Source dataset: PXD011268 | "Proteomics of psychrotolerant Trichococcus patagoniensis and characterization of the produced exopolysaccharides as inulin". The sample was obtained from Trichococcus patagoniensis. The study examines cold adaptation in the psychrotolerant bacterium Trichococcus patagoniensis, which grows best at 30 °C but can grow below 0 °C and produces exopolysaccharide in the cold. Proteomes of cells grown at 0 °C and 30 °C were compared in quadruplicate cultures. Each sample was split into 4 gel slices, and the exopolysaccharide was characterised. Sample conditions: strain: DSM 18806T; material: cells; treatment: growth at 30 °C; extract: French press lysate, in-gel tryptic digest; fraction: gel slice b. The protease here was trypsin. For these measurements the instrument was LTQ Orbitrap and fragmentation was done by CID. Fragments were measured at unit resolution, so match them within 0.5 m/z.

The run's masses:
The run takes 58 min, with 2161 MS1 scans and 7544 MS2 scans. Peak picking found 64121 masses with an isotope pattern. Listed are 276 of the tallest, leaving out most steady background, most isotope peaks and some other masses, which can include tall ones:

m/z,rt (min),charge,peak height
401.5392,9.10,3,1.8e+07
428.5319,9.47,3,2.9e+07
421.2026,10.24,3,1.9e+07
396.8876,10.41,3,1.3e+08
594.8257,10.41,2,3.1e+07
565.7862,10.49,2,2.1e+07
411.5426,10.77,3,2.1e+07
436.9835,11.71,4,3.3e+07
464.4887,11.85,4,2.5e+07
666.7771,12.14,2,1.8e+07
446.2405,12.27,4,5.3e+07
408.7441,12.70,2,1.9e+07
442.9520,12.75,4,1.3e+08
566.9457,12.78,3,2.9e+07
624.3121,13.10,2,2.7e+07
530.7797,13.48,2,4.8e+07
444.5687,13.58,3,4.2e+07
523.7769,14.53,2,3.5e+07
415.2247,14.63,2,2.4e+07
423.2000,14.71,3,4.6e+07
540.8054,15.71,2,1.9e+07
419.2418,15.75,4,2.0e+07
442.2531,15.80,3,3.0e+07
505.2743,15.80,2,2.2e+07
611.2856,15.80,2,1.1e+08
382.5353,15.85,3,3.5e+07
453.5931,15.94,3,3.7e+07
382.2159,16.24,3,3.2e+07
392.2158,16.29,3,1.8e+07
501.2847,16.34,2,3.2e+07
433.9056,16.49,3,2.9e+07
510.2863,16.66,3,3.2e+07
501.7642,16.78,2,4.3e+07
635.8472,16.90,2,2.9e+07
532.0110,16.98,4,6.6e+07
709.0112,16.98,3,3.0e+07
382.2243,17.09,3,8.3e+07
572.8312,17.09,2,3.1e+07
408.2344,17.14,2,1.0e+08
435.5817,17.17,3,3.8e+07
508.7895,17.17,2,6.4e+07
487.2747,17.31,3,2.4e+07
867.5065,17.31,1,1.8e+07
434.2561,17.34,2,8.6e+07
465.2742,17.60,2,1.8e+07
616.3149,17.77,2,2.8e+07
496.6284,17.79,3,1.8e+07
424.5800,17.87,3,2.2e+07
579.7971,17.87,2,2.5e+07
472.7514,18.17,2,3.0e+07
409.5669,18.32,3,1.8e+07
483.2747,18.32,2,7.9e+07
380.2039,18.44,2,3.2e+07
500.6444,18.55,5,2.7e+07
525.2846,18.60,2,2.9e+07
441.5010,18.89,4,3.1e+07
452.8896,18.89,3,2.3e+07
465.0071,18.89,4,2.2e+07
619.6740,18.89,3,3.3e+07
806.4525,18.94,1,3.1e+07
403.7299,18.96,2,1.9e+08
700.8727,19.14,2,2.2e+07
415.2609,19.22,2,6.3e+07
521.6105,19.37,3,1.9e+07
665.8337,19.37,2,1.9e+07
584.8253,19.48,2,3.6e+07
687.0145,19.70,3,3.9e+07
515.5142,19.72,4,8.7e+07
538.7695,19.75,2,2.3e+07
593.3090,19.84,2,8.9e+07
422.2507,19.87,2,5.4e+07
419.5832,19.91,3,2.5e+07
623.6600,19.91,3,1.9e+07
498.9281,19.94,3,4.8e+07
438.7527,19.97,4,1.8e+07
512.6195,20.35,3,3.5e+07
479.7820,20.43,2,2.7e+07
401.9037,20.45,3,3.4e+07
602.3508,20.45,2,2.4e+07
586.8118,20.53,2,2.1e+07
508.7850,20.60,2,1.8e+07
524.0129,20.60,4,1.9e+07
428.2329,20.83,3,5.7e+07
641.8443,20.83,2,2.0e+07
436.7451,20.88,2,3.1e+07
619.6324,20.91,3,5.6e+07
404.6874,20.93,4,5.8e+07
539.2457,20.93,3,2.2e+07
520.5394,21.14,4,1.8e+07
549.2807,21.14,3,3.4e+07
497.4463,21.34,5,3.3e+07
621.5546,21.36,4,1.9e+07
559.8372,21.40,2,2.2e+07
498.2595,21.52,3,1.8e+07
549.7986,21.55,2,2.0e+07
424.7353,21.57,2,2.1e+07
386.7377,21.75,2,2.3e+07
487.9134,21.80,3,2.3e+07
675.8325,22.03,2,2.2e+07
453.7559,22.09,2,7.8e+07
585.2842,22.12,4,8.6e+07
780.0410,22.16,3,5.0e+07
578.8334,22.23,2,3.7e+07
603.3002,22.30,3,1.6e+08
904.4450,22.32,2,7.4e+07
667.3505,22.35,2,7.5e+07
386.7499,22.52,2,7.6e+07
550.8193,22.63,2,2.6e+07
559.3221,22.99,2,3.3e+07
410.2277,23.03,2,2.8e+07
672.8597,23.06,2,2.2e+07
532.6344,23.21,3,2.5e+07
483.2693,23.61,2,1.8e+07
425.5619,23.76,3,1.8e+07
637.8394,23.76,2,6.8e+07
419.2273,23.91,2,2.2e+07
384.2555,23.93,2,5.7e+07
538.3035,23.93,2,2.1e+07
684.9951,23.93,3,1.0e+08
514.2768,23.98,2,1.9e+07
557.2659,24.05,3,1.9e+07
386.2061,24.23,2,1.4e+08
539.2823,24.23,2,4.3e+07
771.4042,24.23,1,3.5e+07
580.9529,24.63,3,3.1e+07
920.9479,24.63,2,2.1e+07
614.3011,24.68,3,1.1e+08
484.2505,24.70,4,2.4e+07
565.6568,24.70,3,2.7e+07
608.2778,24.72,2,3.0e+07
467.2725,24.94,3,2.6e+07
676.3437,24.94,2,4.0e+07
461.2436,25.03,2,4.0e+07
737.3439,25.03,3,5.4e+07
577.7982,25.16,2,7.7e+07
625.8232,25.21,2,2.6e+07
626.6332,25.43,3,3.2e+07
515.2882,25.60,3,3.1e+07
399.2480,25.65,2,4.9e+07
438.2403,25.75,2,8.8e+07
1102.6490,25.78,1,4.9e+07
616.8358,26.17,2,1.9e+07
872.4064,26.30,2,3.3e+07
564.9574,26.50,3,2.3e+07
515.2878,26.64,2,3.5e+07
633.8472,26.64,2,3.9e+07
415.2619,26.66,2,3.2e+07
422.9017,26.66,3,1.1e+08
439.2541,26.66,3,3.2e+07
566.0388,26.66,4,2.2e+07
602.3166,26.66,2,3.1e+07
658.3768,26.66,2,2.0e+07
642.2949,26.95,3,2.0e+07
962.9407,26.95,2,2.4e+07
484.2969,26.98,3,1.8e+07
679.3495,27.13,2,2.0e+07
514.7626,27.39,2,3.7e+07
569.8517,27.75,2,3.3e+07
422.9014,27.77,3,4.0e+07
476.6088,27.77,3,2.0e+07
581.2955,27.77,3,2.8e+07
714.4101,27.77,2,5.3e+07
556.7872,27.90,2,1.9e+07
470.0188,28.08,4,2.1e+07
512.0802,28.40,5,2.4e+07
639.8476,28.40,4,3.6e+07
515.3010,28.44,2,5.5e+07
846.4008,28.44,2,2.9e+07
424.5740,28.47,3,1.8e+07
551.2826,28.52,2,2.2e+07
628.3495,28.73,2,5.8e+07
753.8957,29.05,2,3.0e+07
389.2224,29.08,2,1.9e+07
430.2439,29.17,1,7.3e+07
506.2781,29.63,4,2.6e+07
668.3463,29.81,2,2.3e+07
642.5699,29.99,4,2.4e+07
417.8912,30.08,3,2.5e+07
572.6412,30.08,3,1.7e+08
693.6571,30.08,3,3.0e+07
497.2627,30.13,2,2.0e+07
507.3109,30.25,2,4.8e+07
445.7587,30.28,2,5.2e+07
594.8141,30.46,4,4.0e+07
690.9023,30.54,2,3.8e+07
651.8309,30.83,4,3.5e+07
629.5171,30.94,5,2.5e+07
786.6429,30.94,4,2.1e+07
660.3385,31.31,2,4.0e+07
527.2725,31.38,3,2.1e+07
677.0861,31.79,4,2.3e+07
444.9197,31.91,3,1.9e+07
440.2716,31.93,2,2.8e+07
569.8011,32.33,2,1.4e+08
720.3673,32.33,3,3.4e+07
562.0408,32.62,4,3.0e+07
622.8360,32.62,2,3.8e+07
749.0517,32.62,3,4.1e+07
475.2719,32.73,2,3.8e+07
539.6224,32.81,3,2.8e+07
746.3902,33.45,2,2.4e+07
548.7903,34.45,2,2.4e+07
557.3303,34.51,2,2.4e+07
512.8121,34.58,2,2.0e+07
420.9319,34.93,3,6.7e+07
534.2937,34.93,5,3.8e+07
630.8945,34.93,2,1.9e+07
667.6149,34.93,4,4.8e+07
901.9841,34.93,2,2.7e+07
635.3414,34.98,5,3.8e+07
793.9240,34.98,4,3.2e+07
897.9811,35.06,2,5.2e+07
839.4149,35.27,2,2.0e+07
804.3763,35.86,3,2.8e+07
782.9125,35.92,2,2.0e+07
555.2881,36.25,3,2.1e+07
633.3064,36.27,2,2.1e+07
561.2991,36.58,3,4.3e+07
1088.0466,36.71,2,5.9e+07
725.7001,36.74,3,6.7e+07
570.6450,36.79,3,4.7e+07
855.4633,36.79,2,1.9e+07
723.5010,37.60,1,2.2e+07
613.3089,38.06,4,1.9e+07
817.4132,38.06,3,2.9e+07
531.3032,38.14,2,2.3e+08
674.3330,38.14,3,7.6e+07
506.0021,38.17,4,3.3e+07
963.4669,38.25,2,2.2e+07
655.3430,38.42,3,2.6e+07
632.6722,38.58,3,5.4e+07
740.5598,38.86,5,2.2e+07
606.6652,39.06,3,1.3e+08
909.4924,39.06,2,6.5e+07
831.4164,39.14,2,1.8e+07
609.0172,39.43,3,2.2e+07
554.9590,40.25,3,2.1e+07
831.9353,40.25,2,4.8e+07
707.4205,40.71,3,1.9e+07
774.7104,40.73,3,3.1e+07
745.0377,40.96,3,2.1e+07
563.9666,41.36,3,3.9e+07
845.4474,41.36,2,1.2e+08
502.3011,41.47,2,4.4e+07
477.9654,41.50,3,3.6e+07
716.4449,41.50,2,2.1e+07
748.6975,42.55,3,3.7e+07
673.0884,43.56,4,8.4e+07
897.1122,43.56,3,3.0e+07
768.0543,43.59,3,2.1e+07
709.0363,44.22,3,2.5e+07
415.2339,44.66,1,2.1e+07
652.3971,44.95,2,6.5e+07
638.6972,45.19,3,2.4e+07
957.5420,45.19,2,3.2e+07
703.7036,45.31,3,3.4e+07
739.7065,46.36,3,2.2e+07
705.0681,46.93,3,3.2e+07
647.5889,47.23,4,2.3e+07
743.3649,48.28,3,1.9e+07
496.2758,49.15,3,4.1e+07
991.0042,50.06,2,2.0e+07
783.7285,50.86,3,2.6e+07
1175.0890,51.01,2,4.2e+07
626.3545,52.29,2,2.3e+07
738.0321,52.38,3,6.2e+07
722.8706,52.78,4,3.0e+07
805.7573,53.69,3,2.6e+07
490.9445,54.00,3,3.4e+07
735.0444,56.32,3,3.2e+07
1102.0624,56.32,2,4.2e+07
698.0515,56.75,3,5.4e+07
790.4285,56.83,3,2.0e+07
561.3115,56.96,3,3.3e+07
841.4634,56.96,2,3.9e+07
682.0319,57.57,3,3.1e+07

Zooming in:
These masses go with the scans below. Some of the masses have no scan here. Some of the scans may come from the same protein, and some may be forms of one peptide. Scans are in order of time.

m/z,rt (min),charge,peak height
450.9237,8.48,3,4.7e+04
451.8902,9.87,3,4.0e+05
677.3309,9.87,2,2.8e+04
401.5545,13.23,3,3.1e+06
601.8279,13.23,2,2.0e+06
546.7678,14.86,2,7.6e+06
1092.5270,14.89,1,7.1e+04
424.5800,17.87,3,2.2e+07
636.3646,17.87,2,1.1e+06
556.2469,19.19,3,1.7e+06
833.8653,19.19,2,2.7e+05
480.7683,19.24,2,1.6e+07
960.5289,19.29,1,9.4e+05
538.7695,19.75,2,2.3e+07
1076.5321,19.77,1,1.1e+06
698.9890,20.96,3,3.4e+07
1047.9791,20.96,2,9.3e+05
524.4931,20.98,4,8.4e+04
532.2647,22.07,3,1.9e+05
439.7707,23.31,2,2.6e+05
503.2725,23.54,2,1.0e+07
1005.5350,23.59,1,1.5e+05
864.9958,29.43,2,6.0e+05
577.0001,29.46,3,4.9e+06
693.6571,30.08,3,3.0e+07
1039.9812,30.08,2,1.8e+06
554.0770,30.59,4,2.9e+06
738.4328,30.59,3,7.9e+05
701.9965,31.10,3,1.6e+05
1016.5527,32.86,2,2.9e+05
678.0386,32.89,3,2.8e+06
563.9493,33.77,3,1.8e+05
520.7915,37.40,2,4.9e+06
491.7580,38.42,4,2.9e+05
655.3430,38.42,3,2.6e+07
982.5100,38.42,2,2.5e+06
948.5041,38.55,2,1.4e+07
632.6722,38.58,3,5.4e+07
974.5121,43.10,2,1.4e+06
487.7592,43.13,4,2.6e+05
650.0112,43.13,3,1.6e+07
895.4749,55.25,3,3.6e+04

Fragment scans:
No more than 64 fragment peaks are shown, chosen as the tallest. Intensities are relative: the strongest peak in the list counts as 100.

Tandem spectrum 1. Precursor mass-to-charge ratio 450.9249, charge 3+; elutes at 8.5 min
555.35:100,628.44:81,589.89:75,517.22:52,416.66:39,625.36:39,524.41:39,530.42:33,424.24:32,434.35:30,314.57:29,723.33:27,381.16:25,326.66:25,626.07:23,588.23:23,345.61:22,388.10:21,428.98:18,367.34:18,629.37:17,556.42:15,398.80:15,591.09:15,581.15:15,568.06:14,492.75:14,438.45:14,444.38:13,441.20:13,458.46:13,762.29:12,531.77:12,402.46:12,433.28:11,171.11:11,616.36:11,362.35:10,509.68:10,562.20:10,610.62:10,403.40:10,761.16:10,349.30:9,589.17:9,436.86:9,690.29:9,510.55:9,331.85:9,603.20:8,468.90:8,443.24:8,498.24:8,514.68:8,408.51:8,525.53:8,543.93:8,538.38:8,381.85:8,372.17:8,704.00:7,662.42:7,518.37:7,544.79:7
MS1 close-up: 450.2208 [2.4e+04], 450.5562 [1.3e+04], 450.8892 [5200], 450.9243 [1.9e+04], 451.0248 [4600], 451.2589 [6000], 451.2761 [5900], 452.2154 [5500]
Plausible peptides:
  RNVAGGPAPERVK: 90%
Protein: Argininosuccinate lyase (argH, A0A2T5IPF2)
Ion assignments: {"628.44": "y5", "398.80": "y7++", "441.20": "b4", "498.24": "b5", "555.35": "b6", "326.66": "b7++", "723.33": "b8", "362.35": "b8++", "603.20": "b12++", "424.24": "b4-NH3", "538.38": "b6-NH3", "556.42": "b6 isotope", "629.37": "y5 isotope"}

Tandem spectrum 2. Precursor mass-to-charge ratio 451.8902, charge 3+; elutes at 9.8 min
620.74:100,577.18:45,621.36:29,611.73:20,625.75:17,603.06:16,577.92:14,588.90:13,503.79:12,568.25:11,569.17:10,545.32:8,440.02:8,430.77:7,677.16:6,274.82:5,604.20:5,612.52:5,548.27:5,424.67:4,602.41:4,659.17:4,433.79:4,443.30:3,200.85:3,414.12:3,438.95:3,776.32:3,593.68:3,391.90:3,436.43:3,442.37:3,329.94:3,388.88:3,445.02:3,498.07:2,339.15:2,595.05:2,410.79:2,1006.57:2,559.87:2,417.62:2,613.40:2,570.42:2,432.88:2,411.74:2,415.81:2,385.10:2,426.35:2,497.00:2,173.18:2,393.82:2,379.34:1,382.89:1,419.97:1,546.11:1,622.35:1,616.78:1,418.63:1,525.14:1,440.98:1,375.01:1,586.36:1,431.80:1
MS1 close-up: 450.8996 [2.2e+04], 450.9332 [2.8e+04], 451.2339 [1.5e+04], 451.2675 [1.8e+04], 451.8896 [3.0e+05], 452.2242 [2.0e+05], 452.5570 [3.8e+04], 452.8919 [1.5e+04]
Plausible peptides:
  ISM(+15.99)TEVEGTKDK: 99%
Protein: Pyruvate kinase (C8U37_10753, A0A2T5ILI6)
Ion assignments: {"548.27": "y5", "776.32": "y7", "503.79": "y9++", "577.18": "y10++", "620.74": "y11++", "200.85": "b2", "577.92": "b5", "568.25": "y10-H2O++", "611.73": "y11-H2O++"}

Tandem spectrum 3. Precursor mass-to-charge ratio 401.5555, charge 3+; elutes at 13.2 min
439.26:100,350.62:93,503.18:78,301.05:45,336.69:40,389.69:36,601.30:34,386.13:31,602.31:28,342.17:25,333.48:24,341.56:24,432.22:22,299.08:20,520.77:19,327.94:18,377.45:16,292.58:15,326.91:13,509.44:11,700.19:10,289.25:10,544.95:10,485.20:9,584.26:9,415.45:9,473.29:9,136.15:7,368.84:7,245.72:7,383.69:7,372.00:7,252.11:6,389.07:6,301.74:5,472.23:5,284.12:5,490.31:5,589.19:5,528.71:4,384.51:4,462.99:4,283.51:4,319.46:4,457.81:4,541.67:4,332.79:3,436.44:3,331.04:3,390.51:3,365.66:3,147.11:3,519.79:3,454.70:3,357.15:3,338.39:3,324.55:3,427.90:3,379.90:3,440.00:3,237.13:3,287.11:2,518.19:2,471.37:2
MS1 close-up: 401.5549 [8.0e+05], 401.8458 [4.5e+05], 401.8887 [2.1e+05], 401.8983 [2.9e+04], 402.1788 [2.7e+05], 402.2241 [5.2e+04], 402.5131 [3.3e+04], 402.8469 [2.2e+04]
Plausible peptides:
  SRNDQVATALK: 99%
Protein: Argininosuccinate lyase (argH, A0A2T5IPF2)
Ion assignments: {"147.11": "y1", "331.04": "y3", "432.22": "y4", "503.18": "y5", "252.11": "y5++", "365.66": "y7++", "473.29": "b4", "601.30": "b5", "301.05": "b5++", "700.19": "b6", "350.62": "b6++", "386.13": "b7++", "341.56": "b6-H2O++"}

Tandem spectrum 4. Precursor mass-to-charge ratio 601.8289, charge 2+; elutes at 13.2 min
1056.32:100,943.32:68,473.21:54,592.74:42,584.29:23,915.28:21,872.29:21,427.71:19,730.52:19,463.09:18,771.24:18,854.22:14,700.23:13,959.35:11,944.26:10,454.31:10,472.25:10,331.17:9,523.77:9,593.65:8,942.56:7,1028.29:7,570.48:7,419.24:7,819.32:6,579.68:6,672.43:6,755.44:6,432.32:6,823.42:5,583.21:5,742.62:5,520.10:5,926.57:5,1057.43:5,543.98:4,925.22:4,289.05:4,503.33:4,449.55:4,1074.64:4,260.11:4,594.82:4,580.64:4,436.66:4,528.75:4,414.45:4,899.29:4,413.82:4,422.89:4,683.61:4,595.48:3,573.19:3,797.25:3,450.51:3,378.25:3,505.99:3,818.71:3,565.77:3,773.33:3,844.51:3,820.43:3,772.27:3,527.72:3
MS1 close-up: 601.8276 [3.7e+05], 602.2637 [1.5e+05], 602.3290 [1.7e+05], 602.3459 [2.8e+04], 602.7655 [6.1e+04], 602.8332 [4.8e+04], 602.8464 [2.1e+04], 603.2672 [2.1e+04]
Same neutral mass as scan 3, at another charge and at about the same time. Shared peaks include scan 3's b4, b6, y3 and y5.
Plausible peptides:
  SRNDQVATALK: 99%
Protein: Argininosuccinate lyase (argH, A0A2T5IPF2)
Ion assignments: {"260.11": "y2", "331.17": "y3", "503.33": "y5", "730.52": "y7", "959.35": "y9", "473.21": "b4", "700.23": "b6", "771.24": "b7", "872.29": "b8", "943.32": "b9", "472.25": "b9++", "1056.32": "b10", "584.29": "y6-H2O", "583.21": "b5-H2O", "854.22": "b8-H2O", "427.71": "b8-H2O++", "573.19": "a5", "592.74": "prec-H2O++", "772.27": "b7 isotope", "944.26": "b9 isotope", "1057.43": "b10 isotope"}

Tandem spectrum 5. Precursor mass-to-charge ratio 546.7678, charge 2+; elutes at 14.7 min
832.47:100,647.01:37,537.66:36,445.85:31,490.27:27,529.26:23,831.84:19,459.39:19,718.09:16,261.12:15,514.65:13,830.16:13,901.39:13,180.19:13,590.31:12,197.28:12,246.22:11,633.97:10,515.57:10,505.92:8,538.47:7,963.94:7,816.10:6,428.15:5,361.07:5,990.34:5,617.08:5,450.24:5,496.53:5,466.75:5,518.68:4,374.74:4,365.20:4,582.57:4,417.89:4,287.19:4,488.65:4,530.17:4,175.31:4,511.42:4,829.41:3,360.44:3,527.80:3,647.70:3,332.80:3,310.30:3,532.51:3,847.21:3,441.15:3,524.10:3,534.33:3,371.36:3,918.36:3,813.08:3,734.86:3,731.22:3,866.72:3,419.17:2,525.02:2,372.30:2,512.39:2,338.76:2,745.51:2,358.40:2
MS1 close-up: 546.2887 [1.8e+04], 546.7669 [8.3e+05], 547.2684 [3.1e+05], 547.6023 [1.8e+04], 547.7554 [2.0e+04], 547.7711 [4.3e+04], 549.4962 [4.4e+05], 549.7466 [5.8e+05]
Plausible peptides:
  LM(+15.99)NAGMNVAR: 99%
Protein: Pyruvate kinase (C8U37_10753, A0A2T5ILI6)
Ion assignments: {"246.22": "y2", "459.39": "y4", "590.31": "y5", "647.01": "y6", "718.09": "y7", "832.47": "y8", "490.27": "y9++", "261.12": "b2", "445.85": "b4", "918.36": "b9", "441.15": "y4-H2O", "428.15": "b4-H2O", "731.22": "b7-NH3", "829.41": "b8-H2O", "830.16": "b8-NH3", "901.39": "b9-NH3", "537.66": "prec-H2O++"}

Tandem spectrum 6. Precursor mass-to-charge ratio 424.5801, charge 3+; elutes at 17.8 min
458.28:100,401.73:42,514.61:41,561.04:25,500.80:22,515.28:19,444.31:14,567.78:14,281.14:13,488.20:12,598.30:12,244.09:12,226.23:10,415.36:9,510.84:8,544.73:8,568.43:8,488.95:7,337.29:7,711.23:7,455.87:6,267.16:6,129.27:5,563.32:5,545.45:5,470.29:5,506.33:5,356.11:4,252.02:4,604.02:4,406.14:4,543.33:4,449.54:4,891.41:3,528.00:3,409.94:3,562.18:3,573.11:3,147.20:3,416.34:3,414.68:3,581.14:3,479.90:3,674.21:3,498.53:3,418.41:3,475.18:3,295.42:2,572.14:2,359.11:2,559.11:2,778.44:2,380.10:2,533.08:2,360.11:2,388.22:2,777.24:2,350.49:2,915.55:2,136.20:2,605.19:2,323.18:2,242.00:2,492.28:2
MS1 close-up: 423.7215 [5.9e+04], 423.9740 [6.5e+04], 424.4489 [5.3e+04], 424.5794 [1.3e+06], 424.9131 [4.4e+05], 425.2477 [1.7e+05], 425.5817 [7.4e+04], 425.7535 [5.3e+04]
Plausible peptides:
  HNATHIQIIPK: 99%
Protein: Pyruvate kinase (C8U37_10753, A0A2T5ILI6)
Ion assignments: {"244.09": "y2", "470.29": "y4", "598.30": "y5", "711.23": "y6", "356.11": "y6++", "475.18": "y8++", "510.84": "y9++", "567.78": "y10++", "252.02": "b2", "561.04": "b5", "281.14": "b5++", "674.21": "b6", "401.73": "b7++", "915.55": "b8", "458.28": "b8++", "514.61": "b9++", "563.32": "b10++", "406.14": "b4-H2O", "562.18": "b5 isotope"}

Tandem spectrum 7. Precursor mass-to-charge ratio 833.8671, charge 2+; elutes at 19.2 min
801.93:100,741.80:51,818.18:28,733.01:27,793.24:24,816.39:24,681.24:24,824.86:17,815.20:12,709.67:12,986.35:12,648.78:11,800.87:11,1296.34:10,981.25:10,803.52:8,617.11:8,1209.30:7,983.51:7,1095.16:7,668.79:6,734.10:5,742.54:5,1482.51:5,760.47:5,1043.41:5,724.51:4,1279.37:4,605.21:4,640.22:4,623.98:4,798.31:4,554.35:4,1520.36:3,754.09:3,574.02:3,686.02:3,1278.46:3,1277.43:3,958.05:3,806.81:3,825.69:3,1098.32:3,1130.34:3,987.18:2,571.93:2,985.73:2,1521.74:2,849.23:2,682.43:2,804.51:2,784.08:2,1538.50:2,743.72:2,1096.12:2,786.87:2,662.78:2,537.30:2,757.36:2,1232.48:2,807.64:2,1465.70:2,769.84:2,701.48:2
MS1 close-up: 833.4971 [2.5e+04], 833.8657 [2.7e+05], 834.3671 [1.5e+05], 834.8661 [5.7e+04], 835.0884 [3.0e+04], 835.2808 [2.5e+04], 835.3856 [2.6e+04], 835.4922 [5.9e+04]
Plausible peptides:
  AIWSNNYHGSM(+15.99)NEK: 99%
Protein: Argininosuccinate lyase (argH, A0A2T5IPF2)
Ion assignments: {"623.98": "y5", "681.24": "y6", "818.18": "y7", "981.25": "y8", "1209.30": "y10", "605.21": "y10++", "1296.34": "y11", "648.78": "y11++", "1482.51": "y12", "741.80": "y12++", "798.31": "y13++", "849.23": "b7", "986.35": "b8", "1043.41": "b9", "1130.34": "b10", "1277.43": "b11", "1520.36": "b13", "1278.46": "y11-H2O", "1279.37": "y11-NH3", "824.86": "prec-H2O++", "682.43": "y6 isotope", "987.18": "b8 isotope"}

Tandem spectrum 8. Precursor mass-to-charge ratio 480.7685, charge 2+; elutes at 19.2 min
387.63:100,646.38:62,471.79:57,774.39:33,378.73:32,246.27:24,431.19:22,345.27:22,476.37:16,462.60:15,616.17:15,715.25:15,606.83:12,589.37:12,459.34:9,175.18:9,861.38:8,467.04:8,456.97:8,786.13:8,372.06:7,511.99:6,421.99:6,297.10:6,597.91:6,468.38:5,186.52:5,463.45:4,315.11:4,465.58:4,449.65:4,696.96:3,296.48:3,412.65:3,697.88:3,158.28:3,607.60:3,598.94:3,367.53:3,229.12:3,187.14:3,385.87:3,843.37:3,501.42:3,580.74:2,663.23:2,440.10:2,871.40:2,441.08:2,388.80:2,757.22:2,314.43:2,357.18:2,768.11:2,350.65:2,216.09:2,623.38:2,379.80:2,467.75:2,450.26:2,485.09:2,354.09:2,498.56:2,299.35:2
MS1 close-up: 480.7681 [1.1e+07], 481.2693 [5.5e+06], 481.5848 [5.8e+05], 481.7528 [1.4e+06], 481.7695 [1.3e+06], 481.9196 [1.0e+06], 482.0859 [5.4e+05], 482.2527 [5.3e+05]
Plausible peptides:
  VSQGLMVAR: 99%
Protein: Pyruvate kinase (C8U37_10753, A0A2T5ILI6)
Ion assignments: {"175.18": "y1", "246.27": "y2", "345.27": "y3", "476.37": "y4", "589.37": "y5", "646.38": "y6", "774.39": "y7", "387.63": "y7++", "861.38": "y8", "431.19": "y8++", "187.14": "b2", "315.11": "b3", "372.06": "b4", "616.17": "b6", "715.25": "b7", "229.12": "y2-NH3", "459.34": "y4-NH3", "843.37": "y8-H2O", "297.10": "b3-H2O", "468.38": "b5-NH3", "471.79": "prec-H2O++"}

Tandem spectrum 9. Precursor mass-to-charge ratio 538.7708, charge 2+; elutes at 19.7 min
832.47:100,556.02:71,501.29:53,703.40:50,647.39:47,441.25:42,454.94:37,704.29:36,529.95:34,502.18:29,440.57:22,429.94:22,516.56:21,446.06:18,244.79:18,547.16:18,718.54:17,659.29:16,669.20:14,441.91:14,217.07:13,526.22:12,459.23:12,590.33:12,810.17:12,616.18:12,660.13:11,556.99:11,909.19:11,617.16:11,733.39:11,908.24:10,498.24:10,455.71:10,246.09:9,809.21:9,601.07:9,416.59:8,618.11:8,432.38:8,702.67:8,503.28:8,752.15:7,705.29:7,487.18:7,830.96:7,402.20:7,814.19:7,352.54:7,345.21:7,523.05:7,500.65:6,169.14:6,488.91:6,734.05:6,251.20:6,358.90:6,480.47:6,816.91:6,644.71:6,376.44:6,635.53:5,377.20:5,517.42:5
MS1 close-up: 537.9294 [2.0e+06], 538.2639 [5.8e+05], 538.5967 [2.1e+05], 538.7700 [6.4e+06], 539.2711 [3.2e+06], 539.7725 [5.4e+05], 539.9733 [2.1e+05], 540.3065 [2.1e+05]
Relative to scan 5, the neutral mass is about 15.99 Da lighter. The peaks in common include scan 5's y2, y4, y5, y6, y7 and y8.
Plausible peptides:
  LMNAGMNVAR: 99%
Protein: Pyruvate kinase (C8U37_10753, A0A2T5ILI6)
Ion assignments: {"246.09": "y2", "345.21": "y3", "459.23": "y4", "590.33": "y5", "647.39": "y6", "718.54": "y7", "832.47": "y8", "487.18": "b5", "441.25": "y4-H2O", "217.07": "a2", "402.20": "a4", "529.95": "prec-H2O++"}

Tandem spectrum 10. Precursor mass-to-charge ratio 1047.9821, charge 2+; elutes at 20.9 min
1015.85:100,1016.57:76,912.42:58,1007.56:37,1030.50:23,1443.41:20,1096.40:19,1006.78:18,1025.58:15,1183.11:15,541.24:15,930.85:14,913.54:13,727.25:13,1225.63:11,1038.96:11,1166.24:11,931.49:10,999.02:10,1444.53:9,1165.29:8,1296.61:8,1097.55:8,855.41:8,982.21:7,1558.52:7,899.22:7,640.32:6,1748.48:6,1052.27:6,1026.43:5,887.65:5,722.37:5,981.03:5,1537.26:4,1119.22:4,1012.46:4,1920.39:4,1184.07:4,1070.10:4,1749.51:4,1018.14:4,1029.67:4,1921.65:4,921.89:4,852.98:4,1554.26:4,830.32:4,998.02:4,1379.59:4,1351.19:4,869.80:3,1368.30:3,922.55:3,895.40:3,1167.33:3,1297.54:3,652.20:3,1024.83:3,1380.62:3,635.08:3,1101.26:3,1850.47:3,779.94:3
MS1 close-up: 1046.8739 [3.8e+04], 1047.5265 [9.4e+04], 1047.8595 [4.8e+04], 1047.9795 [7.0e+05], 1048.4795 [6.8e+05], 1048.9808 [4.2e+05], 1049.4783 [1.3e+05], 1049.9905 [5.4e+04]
Plausible peptides:
  AYSNTDM(+15.99)AEAIGQSVGHTAR: 99%
Protein: Pyruvate kinase (C8U37_10753, A0A2T5ILI6)
Ion assignments: {"541.24": "y5", "640.32": "y6", "727.25": "y7", "855.41": "y8", "912.42": "y9", "1025.58": "y10", "1096.40": "y11", "1225.63": "y12", "1296.61": "y13", "1443.41": "y14", "722.37": "y14++", "779.94": "y15++", "830.32": "y16++", "887.65": "y17++", "930.85": "y18++", "1012.46": "y19++", "652.20": "b6", "895.40": "y9-NH3", "1007.56": "y10-H2O", "635.08": "b6-NH3", "982.21": "b9-NH3", "1052.27": "b10-H2O", "1165.29": "b11-H2O", "1166.24": "b11-NH3", "1038.96": "prec-H2O++", "913.54": "y9 isotope", "1026.43": "y10 isotope", "1097.55": "y11 isotope", "1167.33": "b11-NH3 isotope", "1297.54": "y13 isotope", "1444.53": "y14 isotope"}

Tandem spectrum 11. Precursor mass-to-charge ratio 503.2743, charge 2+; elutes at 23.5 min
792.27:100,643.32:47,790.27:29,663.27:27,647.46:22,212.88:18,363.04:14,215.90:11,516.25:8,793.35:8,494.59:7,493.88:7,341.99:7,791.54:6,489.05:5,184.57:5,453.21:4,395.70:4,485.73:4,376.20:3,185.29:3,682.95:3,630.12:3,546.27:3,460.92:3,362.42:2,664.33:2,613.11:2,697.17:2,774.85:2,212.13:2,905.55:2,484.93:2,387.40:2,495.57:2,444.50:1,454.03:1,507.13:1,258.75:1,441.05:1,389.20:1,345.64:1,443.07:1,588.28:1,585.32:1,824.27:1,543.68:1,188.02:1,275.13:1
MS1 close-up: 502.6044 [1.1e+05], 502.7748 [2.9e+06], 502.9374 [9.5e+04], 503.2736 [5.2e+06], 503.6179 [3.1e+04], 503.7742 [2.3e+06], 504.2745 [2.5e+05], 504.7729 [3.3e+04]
Plausible peptides:
  TNFPGLTQK: 99%
Protein: Pyruvate kinase (C8U37_10753, A0A2T5ILI6)
Ion assignments: {"376.20": "y3", "546.27": "y5", "643.32": "y6", "790.27": "y7", "395.70": "y7++", "215.90": "b2", "363.04": "b3", "630.12": "b6", "613.11": "b6-NH3"}

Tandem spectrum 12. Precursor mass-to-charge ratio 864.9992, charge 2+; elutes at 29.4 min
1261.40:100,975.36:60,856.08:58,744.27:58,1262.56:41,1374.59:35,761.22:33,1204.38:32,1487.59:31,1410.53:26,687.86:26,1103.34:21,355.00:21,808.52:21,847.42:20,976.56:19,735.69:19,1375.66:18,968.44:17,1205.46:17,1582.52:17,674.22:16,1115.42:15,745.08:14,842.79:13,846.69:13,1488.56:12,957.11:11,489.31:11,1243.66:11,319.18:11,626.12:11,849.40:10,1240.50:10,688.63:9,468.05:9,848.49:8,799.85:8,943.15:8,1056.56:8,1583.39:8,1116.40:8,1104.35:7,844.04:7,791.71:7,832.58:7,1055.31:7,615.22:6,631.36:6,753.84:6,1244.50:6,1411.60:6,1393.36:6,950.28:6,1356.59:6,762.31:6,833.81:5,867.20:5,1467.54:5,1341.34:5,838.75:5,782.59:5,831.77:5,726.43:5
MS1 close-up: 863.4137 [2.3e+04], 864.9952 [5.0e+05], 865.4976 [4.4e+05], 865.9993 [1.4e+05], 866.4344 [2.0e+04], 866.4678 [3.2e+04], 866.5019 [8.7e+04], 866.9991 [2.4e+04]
Plausible peptides:
  IQLIGTKLTSGQGIGDK: 99%
Protein: Pyruvate kinase (C8U37_10753, A0A2T5ILI6)
Ion assignments: {"319.18": "y3", "489.31": "y5", "674.22": "y7", "761.22": "y8", "975.36": "y10", "1103.34": "y11", "1204.38": "y12", "1261.40": "y13", "631.36": "y13++", "1374.59": "y14", "687.86": "y14++", "1487.59": "y15", "744.27": "y15++", "808.52": "y16++", "355.00": "b3", "468.05": "b4", "626.12": "b6", "867.20": "b8", "968.44": "b9", "1055.31": "b10", "1240.50": "b12", "1410.53": "b14", "1467.54": "b15", "1582.52": "b16", "791.71": "b16++", "844.04": "y9-H2O", "1356.59": "y14-H2O", "849.40": "b8-H2O", "950.28": "b9-H2O", "726.43": "a7", "856.08": "prec-H2O++", "762.31": "y8 isotope", "976.56": "y10 isotope", "1104.35": "y11 isotope", "1205.46": "y12 isotope", "1262.56": "y13 isotope", "1375.66": "y14 isotope", "1411.60": "b14 isotope", "1488.56": "y15 isotope", "1583.39": "b16 isotope"}

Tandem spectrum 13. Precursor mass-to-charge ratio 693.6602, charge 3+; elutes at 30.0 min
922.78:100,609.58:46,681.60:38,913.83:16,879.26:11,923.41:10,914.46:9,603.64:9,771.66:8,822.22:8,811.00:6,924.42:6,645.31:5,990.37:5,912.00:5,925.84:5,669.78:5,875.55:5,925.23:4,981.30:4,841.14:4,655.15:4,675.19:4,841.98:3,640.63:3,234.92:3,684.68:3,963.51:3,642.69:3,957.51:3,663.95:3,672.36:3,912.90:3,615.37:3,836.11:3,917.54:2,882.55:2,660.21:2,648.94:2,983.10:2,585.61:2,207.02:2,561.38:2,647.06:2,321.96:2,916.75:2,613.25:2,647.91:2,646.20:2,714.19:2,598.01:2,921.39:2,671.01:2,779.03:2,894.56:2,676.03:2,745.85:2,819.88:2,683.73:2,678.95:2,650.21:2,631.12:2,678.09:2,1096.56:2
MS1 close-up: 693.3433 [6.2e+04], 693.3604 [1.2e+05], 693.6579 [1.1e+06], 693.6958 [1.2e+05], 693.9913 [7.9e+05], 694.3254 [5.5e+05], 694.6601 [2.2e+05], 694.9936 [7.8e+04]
Compared with scan 10, the neutral mass is about 15.99 Da lighter. Shifted by that mass, divided by the ion's charge: that scan's y15++ to 771.66, y17++ to 879.26, y18++ to 922.78.
Plausible peptides:
  AYSNTDMAEAIGQSVGHTAR: 99%
Protein: Pyruvate kinase (C8U37_10753, A0A2T5ILI6)
Ion assignments: {"648.94": "y13++", "771.66": "y15++", "879.26": "y17++", "922.78": "y18++", "917.54": "b18++", "913.83": "y18-H2O++", "603.64": "b12-H2O++", "207.02": "a2"}

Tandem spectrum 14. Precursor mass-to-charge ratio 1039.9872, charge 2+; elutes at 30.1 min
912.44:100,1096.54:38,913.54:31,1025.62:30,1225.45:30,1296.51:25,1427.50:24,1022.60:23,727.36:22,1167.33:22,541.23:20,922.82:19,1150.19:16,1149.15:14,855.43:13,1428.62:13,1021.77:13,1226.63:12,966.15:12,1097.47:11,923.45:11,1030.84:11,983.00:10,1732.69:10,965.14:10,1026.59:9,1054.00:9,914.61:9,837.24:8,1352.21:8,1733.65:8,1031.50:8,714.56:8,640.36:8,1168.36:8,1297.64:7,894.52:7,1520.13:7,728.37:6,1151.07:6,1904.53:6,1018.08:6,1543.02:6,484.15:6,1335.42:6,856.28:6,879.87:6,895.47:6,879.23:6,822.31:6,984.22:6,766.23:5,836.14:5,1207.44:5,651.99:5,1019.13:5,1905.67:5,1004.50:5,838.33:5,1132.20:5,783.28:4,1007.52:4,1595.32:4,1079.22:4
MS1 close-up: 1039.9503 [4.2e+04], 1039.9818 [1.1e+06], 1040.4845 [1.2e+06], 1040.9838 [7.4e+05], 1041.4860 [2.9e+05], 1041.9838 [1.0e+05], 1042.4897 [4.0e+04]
Against scan 10, this peptide measures about 15.99 Da lighter. Shared peaks include that scan's y6, y7, y8, y9, y10, y11, y12 and y13. Shifted by that mass, divided by the ion's charge: that scan's y14 to 1427.50, y14++ to 714.56, y16++ to 822.31, y18++ to 922.82, y19++ to 1004.50.
Plausible peptides:
  AYSNTDMAEAIGQSVGHTAR: 99%
Protein: Pyruvate kinase (C8U37_10753, A0A2T5ILI6)
Ion assignments: {"484.15": "y4", "541.23": "y5", "640.36": "y6", "727.36": "y7", "855.43": "y8", "912.44": "y9", "1025.62": "y10", "1096.54": "y11", "1225.45": "y12", "1296.51": "y13", "1427.50": "y14", "714.56": "y14++", "822.31": "y16++", "922.82": "y18++", "1004.50": "y19++", "783.28": "b7", "1167.33": "b11", "1732.69": "b17", "894.52": "y9-H2O", "1007.52": "y10-H2O", "766.23": "b7-NH3", "836.14": "b8-H2O", "837.24": "b8-NH3", "965.14": "b9-H2O", "966.15": "b9-NH3", "1335.42": "b13-NH3", "1030.84": "prec-H2O++", "728.37": "y7 isotope", "856.28": "y8 isotope", "913.54": "y9 isotope", "1026.59": "y10 isotope", "1097.47": "y11 isotope", "1168.36": "b11 isotope", "1226.63": "y12 isotope", "1297.64": "y13 isotope", "1428.62": "y14 isotope", "1733.65": "b17 isotope"}

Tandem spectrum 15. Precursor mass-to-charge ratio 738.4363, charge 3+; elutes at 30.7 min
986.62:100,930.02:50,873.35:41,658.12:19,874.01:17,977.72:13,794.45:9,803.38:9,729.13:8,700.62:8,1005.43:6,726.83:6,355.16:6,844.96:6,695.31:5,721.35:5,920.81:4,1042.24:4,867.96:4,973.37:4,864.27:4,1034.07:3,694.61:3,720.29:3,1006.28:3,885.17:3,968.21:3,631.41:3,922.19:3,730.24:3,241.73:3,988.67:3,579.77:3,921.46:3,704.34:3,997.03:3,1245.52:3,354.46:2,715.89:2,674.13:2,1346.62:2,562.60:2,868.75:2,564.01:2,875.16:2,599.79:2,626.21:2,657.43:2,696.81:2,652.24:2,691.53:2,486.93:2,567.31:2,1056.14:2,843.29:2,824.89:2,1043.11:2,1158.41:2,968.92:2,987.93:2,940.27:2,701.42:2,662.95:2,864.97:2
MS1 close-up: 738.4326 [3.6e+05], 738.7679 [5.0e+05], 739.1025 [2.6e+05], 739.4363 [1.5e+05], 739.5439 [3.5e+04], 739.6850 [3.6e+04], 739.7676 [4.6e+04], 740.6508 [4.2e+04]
Relative to scan 12, this peptide measures about 484.30 Da heavier. The peaks in common include scan 12's b3. Moved by the same mass, divided by the ion's charge: scan 12's b16++ to 1034.07 (b21++ here), y3 to 803.38 (y8 here), y5 to 973.37 (y10 here), y8 to 1245.52 (y13 here), y13++ to 873.35 (y18++ here).
Plausible peptides:
  IQLIGTKLTSGQGIGDKSVIGK: 99%
Protein: Pyruvate kinase (C8U37_10753, A0A2T5ILI6)
Ion assignments: {"631.41": "y6", "803.38": "y8", "973.37": "y10", "579.77": "y12++", "1245.52": "y13", "1346.62": "y14", "674.13": "y14++", "794.45": "y16++", "844.96": "y17++", "873.35": "y18++", "930.02": "y19++", "986.62": "y20++", "658.12": "y20+++", "355.16": "b3", "1005.43": "b20++", "1034.07": "b21++", "721.35": "y15-H2O++", "977.72": "y20-H2O++"}

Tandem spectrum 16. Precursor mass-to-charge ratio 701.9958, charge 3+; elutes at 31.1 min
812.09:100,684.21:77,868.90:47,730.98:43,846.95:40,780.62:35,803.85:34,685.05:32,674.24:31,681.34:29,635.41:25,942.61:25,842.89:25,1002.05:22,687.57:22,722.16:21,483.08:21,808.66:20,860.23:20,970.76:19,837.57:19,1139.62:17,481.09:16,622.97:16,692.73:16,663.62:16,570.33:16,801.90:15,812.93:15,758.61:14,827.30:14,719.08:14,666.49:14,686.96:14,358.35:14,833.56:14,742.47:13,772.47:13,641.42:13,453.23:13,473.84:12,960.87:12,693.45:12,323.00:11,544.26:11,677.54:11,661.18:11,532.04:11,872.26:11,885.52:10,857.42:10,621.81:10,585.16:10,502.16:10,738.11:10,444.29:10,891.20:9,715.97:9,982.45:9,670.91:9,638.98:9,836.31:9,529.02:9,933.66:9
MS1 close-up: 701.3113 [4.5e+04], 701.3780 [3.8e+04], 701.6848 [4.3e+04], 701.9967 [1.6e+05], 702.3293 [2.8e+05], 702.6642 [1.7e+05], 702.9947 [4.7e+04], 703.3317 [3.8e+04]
Plausible peptides:
  YGFIYVDRDDEGNGTLNR: 99%
Protein: 6-phospho-beta-glucosidase (C8U37_11414, A0A2T5IHK6)
Ion assignments: {"674.24": "y6", "860.23": "y8", "681.34": "y12++", "730.98": "y13++", "812.09": "y14++", "868.90": "y15++", "942.61": "y16++", "970.76": "y17++", "481.09": "b4", "715.97": "b12++"}

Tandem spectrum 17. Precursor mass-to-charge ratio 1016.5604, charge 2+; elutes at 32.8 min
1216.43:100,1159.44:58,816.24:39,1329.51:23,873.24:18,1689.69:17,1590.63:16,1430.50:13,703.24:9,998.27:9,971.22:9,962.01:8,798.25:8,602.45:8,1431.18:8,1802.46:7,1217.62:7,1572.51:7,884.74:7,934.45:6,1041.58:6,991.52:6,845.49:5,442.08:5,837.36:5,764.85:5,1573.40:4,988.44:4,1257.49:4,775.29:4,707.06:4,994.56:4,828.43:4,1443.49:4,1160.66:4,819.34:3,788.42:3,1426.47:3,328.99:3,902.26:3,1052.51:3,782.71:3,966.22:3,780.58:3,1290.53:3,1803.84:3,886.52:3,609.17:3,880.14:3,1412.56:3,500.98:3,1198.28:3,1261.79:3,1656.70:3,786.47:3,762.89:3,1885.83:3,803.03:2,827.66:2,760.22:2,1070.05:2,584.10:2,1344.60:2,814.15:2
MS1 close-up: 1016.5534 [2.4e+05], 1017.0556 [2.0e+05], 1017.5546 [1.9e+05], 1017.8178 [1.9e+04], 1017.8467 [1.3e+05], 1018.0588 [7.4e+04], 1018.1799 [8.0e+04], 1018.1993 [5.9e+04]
Plausible peptides:
  TKIVC(+57.02)TIGPASESVETLVK: 99%
Protein: Pyruvate kinase (C8U37_10753, A0A2T5ILI6)
Ion assignments: {"775.29": "y7", "991.52": "y9", "1159.44": "y11", "1216.43": "y12", "1329.51": "y13", "1430.50": "y14", "1590.63": "y15", "1689.69": "y16", "703.24": "b6", "816.24": "b7", "873.24": "b8", "1041.58": "b10", "1257.49": "b12", "1344.60": "b13", "1443.49": "b14", "1885.83": "b18", "1412.56": "y14-H2O", "584.10": "b5-H2O", "798.25": "b7-H2O", "1426.47": "b14-NH3", "1656.70": "b16-NH3", "788.42": "a7", "1217.62": "y12 isotope"}

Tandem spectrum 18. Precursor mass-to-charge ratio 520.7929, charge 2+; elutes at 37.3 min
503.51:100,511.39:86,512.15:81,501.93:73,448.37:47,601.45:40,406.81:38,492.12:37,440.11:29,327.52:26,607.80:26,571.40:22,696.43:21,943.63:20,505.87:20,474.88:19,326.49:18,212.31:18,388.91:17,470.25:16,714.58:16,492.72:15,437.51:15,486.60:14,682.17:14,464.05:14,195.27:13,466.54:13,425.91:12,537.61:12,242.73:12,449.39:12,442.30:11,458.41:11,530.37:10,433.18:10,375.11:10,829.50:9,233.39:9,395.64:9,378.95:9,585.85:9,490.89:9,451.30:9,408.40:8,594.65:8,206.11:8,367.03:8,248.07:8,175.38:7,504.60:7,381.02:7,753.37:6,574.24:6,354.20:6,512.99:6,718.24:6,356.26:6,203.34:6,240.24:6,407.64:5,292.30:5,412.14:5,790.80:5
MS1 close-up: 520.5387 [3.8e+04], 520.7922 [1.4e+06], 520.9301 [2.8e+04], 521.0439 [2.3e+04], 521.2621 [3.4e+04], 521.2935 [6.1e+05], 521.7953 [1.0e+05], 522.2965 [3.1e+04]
Plausible peptides:
  NPDIAELLR: 99%
Protein: Argininosuccinate lyase (argH, A0A2T5IPF2)
Ion assignments: {"175.38": "y1", "530.37": "y4", "601.45": "y5", "714.58": "y6", "829.50": "y7", "464.05": "y8++", "212.31": "b2", "511.39": "b5", "753.37": "b7", "292.30": "y5-H2O++", "195.27": "b2-NH3"}

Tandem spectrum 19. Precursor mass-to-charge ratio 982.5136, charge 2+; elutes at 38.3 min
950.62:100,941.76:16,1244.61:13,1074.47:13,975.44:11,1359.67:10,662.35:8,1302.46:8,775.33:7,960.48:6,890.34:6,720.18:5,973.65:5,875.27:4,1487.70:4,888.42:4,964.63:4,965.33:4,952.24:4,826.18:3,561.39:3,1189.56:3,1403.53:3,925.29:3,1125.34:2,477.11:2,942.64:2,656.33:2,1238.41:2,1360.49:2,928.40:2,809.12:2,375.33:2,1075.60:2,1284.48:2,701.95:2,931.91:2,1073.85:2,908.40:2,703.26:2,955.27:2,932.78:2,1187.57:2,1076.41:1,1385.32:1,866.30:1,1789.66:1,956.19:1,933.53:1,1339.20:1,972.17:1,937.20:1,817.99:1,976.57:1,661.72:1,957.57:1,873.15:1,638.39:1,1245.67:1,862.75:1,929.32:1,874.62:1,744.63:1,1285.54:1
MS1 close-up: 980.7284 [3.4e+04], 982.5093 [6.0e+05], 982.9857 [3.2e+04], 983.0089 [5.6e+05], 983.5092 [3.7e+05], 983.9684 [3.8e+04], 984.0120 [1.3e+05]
Plausible peptides:
  TNNM(+15.99)KDGIVSLITGETVR: 99%
Protein: Pyruvate kinase (C8U37_10753, A0A2T5ILI6)
Ion assignments: {"561.39": "y5", "662.35": "y6", "775.33": "y7", "888.42": "y8", "975.44": "y9", "1074.47": "y10", "1244.61": "y12", "1359.67": "y13", "1487.70": "y14", "477.11": "b4", "720.18": "b6", "890.34": "b8", "1189.56": "b11", "1302.46": "b12", "1403.53": "b13", "973.65": "prec-H2O++", "976.57": "y9 isotope", "1075.60": "y10 isotope", "1245.67": "y12 isotope", "1360.49": "y13 isotope"}

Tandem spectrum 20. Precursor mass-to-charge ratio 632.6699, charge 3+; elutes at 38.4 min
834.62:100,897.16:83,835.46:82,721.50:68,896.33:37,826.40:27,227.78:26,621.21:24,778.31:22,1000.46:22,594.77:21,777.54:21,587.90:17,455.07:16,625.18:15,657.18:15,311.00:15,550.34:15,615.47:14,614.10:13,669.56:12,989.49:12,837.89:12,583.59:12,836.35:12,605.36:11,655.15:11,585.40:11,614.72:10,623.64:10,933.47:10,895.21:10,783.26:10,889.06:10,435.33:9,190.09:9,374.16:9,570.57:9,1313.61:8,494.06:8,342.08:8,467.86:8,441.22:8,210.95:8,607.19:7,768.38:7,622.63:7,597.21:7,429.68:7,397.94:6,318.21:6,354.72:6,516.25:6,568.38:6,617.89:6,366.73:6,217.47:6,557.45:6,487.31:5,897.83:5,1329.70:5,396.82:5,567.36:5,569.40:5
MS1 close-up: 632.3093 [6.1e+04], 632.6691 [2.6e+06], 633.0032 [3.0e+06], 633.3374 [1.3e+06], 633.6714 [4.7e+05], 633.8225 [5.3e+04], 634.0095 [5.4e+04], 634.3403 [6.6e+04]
Plausible peptides:
  NLNIQTIVAATESGHTAR: 99%
Protein: Pyruvate kinase (C8U37_10753, A0A2T5ILI6)
Ion assignments: {"429.68": "y8++", "1000.46": "y10", "550.34": "y11++", "607.19": "y12++", "1313.61": "y13", "657.18": "y13++", "721.50": "y14++", "778.31": "y15++", "834.62": "y16++", "594.77": "y17+++", "342.08": "b3", "455.07": "b4", "896.33": "b8", "570.57": "b11++", "210.95": "b2-NH3"}

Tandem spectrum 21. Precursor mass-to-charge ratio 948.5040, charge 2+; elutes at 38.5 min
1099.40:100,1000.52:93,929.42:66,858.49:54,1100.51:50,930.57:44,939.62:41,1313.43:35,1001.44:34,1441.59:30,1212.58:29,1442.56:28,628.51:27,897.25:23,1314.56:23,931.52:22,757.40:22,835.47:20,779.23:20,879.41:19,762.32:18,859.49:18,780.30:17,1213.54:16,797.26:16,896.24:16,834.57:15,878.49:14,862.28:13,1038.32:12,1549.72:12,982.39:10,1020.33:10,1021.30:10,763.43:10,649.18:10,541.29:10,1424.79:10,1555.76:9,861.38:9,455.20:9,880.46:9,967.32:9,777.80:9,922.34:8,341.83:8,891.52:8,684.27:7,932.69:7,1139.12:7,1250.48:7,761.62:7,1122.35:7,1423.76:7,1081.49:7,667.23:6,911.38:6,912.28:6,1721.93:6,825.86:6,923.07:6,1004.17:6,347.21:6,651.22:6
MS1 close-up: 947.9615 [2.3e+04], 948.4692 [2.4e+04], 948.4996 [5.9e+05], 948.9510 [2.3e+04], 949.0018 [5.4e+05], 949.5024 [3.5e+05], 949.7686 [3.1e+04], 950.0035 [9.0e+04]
Same neutral mass as scan 20, in a different charge state and at about the same time. Recurring here: that scan's b4, b8, y10 and y13.
Plausible peptides:
  NLNIQTIVAATESGHTAR: 99%
Protein: Pyruvate kinase (C8U37_10753, A0A2T5ILI6)
Ion assignments: {"347.21": "y3", "541.29": "y5", "628.51": "y6", "757.40": "y7", "858.49": "y8", "929.42": "y9", "1000.52": "y10", "1099.40": "y11", "1212.58": "y12", "1313.43": "y13", "1441.59": "y14", "777.80": "y15++", "891.52": "y17++", "455.20": "b4", "684.27": "b6", "797.26": "b7", "896.24": "b8", "967.32": "b9", "1038.32": "b10", "1549.72": "b15", "1721.93": "b17", "861.38": "b17++", "911.38": "y9-H2O", "982.39": "y10-H2O", "1081.49": "y11-H2O", "1423.76": "y14-H2O", "667.23": "b6-NH3", "779.23": "b7-H2O", "878.49": "b8-H2O", "879.41": "b8-NH3", "1250.48": "b12-H2O", "939.62": "prec-H2O++", "859.49": "y8 isotope", "880.46": "b8-NH3 isotope", "930.57": "y9 isotope", "1001.44": "y10 isotope", "1100.51": "y11 isotope", "1213.54": "y12 isotope", "1314.56": "y13 isotope", "1442.56": "y14 isotope"}

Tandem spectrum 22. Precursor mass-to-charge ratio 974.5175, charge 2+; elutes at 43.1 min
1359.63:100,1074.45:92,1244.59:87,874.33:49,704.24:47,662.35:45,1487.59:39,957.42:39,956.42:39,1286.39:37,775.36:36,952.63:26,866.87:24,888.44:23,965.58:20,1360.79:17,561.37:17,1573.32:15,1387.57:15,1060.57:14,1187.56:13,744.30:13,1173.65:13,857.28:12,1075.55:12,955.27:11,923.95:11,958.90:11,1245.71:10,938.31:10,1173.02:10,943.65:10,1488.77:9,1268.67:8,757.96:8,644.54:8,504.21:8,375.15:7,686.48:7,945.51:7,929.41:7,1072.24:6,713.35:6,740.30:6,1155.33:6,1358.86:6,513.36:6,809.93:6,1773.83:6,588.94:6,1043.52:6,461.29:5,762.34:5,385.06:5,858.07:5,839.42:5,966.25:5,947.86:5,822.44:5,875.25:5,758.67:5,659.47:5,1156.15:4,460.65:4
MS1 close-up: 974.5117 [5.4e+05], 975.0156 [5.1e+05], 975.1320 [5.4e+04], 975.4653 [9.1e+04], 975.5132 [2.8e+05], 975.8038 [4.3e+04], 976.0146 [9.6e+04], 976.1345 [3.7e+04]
Against scan 19, the neutral mass is about 15.99 Da lighter. The peaks in common include that scan's y5, y6, y7, y8, y10, y12, y13 and y14. Moved by the same mass: scan 19's b4 to 461.29, b6 to 704.24, b8 to 874.33, b11 to 1173.65, b12 to 1286.39.
Plausible peptides:
  TNNMKDGIVSLITGETVR: 99%
Protein: Pyruvate kinase (C8U37_10753, A0A2T5ILI6)
Ion assignments: {"375.15": "y3", "504.21": "y4", "561.37": "y5", "662.35": "y6", "775.36": "y7", "888.44": "y8", "1074.45": "y10", "1187.56": "y11", "1244.59": "y12", "1359.63": "y13", "1487.59": "y14", "809.93": "y15++", "866.87": "y16++", "923.95": "y17++", "461.29": "b4", "588.94": "b5", "704.24": "b6", "874.33": "b8", "1060.57": "b10", "1173.65": "b11", "1286.39": "b12", "1387.57": "b13", "1773.83": "b17", "857.28": "b8-NH3", "955.27": "b9-H2O", "956.42": "b9-NH3", "1043.52": "b10-NH3", "1155.33": "b11-H2O", "1268.67": "b12-H2O", "945.51": "a9", "744.30": "b7-NH3 or y14++", "965.58": "prec-H2O++", "875.25": "b8 isotope", "1075.55": "y10 isotope", "1156.15": "b11-H2O isotope", "1245.71": "y12 isotope", "1360.79": "y13 isotope", "1488.77": "y14 isotope"}

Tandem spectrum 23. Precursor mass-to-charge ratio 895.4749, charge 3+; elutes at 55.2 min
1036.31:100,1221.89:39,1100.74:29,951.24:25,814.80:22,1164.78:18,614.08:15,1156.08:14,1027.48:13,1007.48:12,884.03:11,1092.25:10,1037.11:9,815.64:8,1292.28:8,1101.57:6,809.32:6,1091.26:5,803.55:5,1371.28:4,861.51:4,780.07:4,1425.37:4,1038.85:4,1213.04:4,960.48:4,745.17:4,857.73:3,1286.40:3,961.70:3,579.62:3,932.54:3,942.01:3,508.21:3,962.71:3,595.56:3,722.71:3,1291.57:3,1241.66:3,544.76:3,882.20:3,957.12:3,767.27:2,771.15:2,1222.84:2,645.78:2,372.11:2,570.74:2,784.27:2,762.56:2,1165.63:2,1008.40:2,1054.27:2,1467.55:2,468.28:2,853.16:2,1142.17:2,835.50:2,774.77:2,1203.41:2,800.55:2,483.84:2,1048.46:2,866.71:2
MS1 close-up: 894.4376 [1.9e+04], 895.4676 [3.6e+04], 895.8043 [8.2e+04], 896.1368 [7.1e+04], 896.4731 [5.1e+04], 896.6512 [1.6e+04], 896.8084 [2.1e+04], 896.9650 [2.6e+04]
Plausible peptides:
  IENQEGLDNIDEILKVSQGLMVAR: 99%
Protein: Pyruvate kinase (C8U37_10753, A0A2T5ILI6)
Ion assignments: {"861.51": "y8", "960.48": "y9", "722.71": "y13++", "780.07": "y14++", "951.24": "y17++", "1007.48": "y18++", "1036.31": "y19++", "1100.74": "y20++", "1164.78": "y21++", "1221.89": "y22++", "814.80": "y22+++", "1286.40": "y23++", "614.08": "b5", "784.27": "b7", "1241.66": "b11", "468.28": "b4-NH3", "1027.48": "y19-H2O++ or y19-NH3++", "1156.08": "y21-NH3++ or y21-H2O++"}

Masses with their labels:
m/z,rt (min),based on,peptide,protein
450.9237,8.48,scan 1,RNVAGGPAPERVK,argH
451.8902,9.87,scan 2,ISM(+15.99)TEVEGTKDK,Pyruvate kinase (A0A2T5ILI6)
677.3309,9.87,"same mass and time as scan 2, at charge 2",ISM(+15.99)TEVEGTKDK,Pyruvate kinase (A0A2T5ILI6)
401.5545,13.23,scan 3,SRNDQVATALK,argH
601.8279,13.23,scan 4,SRNDQVATALK,argH
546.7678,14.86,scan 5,LM(+15.99)NAGMNVAR,Pyruvate kinase (A0A2T5ILI6)
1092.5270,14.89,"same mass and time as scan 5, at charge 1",LM(+15.99)NAGMNVAR,Pyruvate kinase (A0A2T5ILI6)
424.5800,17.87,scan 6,HNATHIQIIPK,Pyruvate kinase (A0A2T5ILI6)
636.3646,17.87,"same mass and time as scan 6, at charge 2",HNATHIQIIPK,Pyruvate kinase (A0A2T5ILI6)
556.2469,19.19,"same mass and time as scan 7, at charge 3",AIWSNNYHGSM(+15.99)NEK,argH
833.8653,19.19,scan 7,AIWSNNYHGSM(+15.99)NEK,argH
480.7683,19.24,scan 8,VSQGLMVAR,Pyruvate kinase (A0A2T5ILI6)
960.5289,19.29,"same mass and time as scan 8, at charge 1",VSQGLMVAR,Pyruvate kinase (A0A2T5ILI6)
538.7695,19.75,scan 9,LMNAGMNVAR,Pyruvate kinase (A0A2T5ILI6)
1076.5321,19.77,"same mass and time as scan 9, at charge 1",LMNAGMNVAR,Pyruvate kinase (A0A2T5ILI6)
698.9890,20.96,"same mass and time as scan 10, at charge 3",AYSNTDM(+15.99)AEAIGQSVGHTAR,Pyruvate kinase (A0A2T5ILI6)
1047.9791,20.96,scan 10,AYSNTDM(+15.99)AEAIGQSVGHTAR,Pyruvate kinase (A0A2T5ILI6)
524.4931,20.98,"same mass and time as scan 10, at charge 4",AYSNTDM(+15.99)AEAIGQSVGHTAR,Pyruvate kinase (A0A2T5ILI6)
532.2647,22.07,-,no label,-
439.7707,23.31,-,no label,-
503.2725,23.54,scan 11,TNFPGLTQK,Pyruvate kinase (A0A2T5ILI6)
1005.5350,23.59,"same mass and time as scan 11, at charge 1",TNFPGLTQK,Pyruvate kinase (A0A2T5ILI6)
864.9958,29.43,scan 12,IQLIGTKLTSGQGIGDK,Pyruvate kinase (A0A2T5ILI6)
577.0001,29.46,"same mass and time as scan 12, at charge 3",IQLIGTKLTSGQGIGDK,Pyruvate kinase (A0A2T5ILI6)
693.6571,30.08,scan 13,AYSNTDMAEAIGQSVGHTAR,Pyruvate kinase (A0A2T5ILI6)
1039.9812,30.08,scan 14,AYSNTDMAEAIGQSVGHTAR,Pyruvate kinase (A0A2T5ILI6)
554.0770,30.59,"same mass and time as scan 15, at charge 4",IQLIGTKLTSGQGIGDKSVIGK,Pyruvate kinase (A0A2T5ILI6)
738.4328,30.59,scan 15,IQLIGTKLTSGQGIGDKSVIGK,Pyruvate kinase (A0A2T5ILI6)
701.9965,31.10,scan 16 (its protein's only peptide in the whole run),YGFIYVDRDDEGNGTLNR,6-phospho-beta-glucosidase (A0A2T5IHK6) (rests on one peptide)
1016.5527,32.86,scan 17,TKIVC(+57.02)TIGPASESVETLVK,Pyruvate kinase (A0A2T5ILI6)
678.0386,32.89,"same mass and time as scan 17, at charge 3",TKIVC(+57.02)TIGPASESVETLVK,Pyruvate kinase (A0A2T5ILI6)
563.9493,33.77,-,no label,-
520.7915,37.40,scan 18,NPDIAELLR,argH
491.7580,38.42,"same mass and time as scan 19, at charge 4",TNNM(+15.99)KDGIVSLITGETVR,Pyruvate kinase (A0A2T5ILI6)
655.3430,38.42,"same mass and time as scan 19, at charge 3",TNNM(+15.99)KDGIVSLITGETVR,Pyruvate kinase (A0A2T5ILI6)
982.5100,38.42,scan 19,TNNM(+15.99)KDGIVSLITGETVR,Pyruvate kinase (A0A2T5ILI6)
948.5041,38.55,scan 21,NLNIQTIVAATESGHTAR,Pyruvate kinase (A0A2T5ILI6)
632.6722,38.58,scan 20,NLNIQTIVAATESGHTAR,Pyruvate kinase (A0A2T5ILI6)
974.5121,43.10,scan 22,TNNMKDGIVSLITGETVR,Pyruvate kinase (A0A2T5ILI6)
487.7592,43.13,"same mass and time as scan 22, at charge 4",TNNMKDGIVSLITGETVR,Pyruvate kinase (A0A2T5ILI6)
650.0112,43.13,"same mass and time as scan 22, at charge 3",TNNMKDGIVSLITGETVR,Pyruvate kinase (A0A2T5ILI6)
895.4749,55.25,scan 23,IENQEGLDNIDEILKVSQGLMVAR,Pyruvate kinase (A0A2T5ILI6)

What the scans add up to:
- Scans 1, 3, 4, 7 and 18: 4 peptides of Argininosuccinate lyase (argH, A0A2T5IPF2). These scans cover residues 2-15, 107-117, 285-293 and 434-446 of its 463 residues.
- Scans 2, 5, 6, 8, 9, 10, 11, 12, 13, 14, 15, 17, 19, 20, 21, 22 and 23: 12 peptides of Pyruvate kinase (C8U37_10753, A0A2T5ILI6). These scans cover residues 4-32, 74-103, 165-173, 210-244, 349-386 and 469-490 of its 585 residues.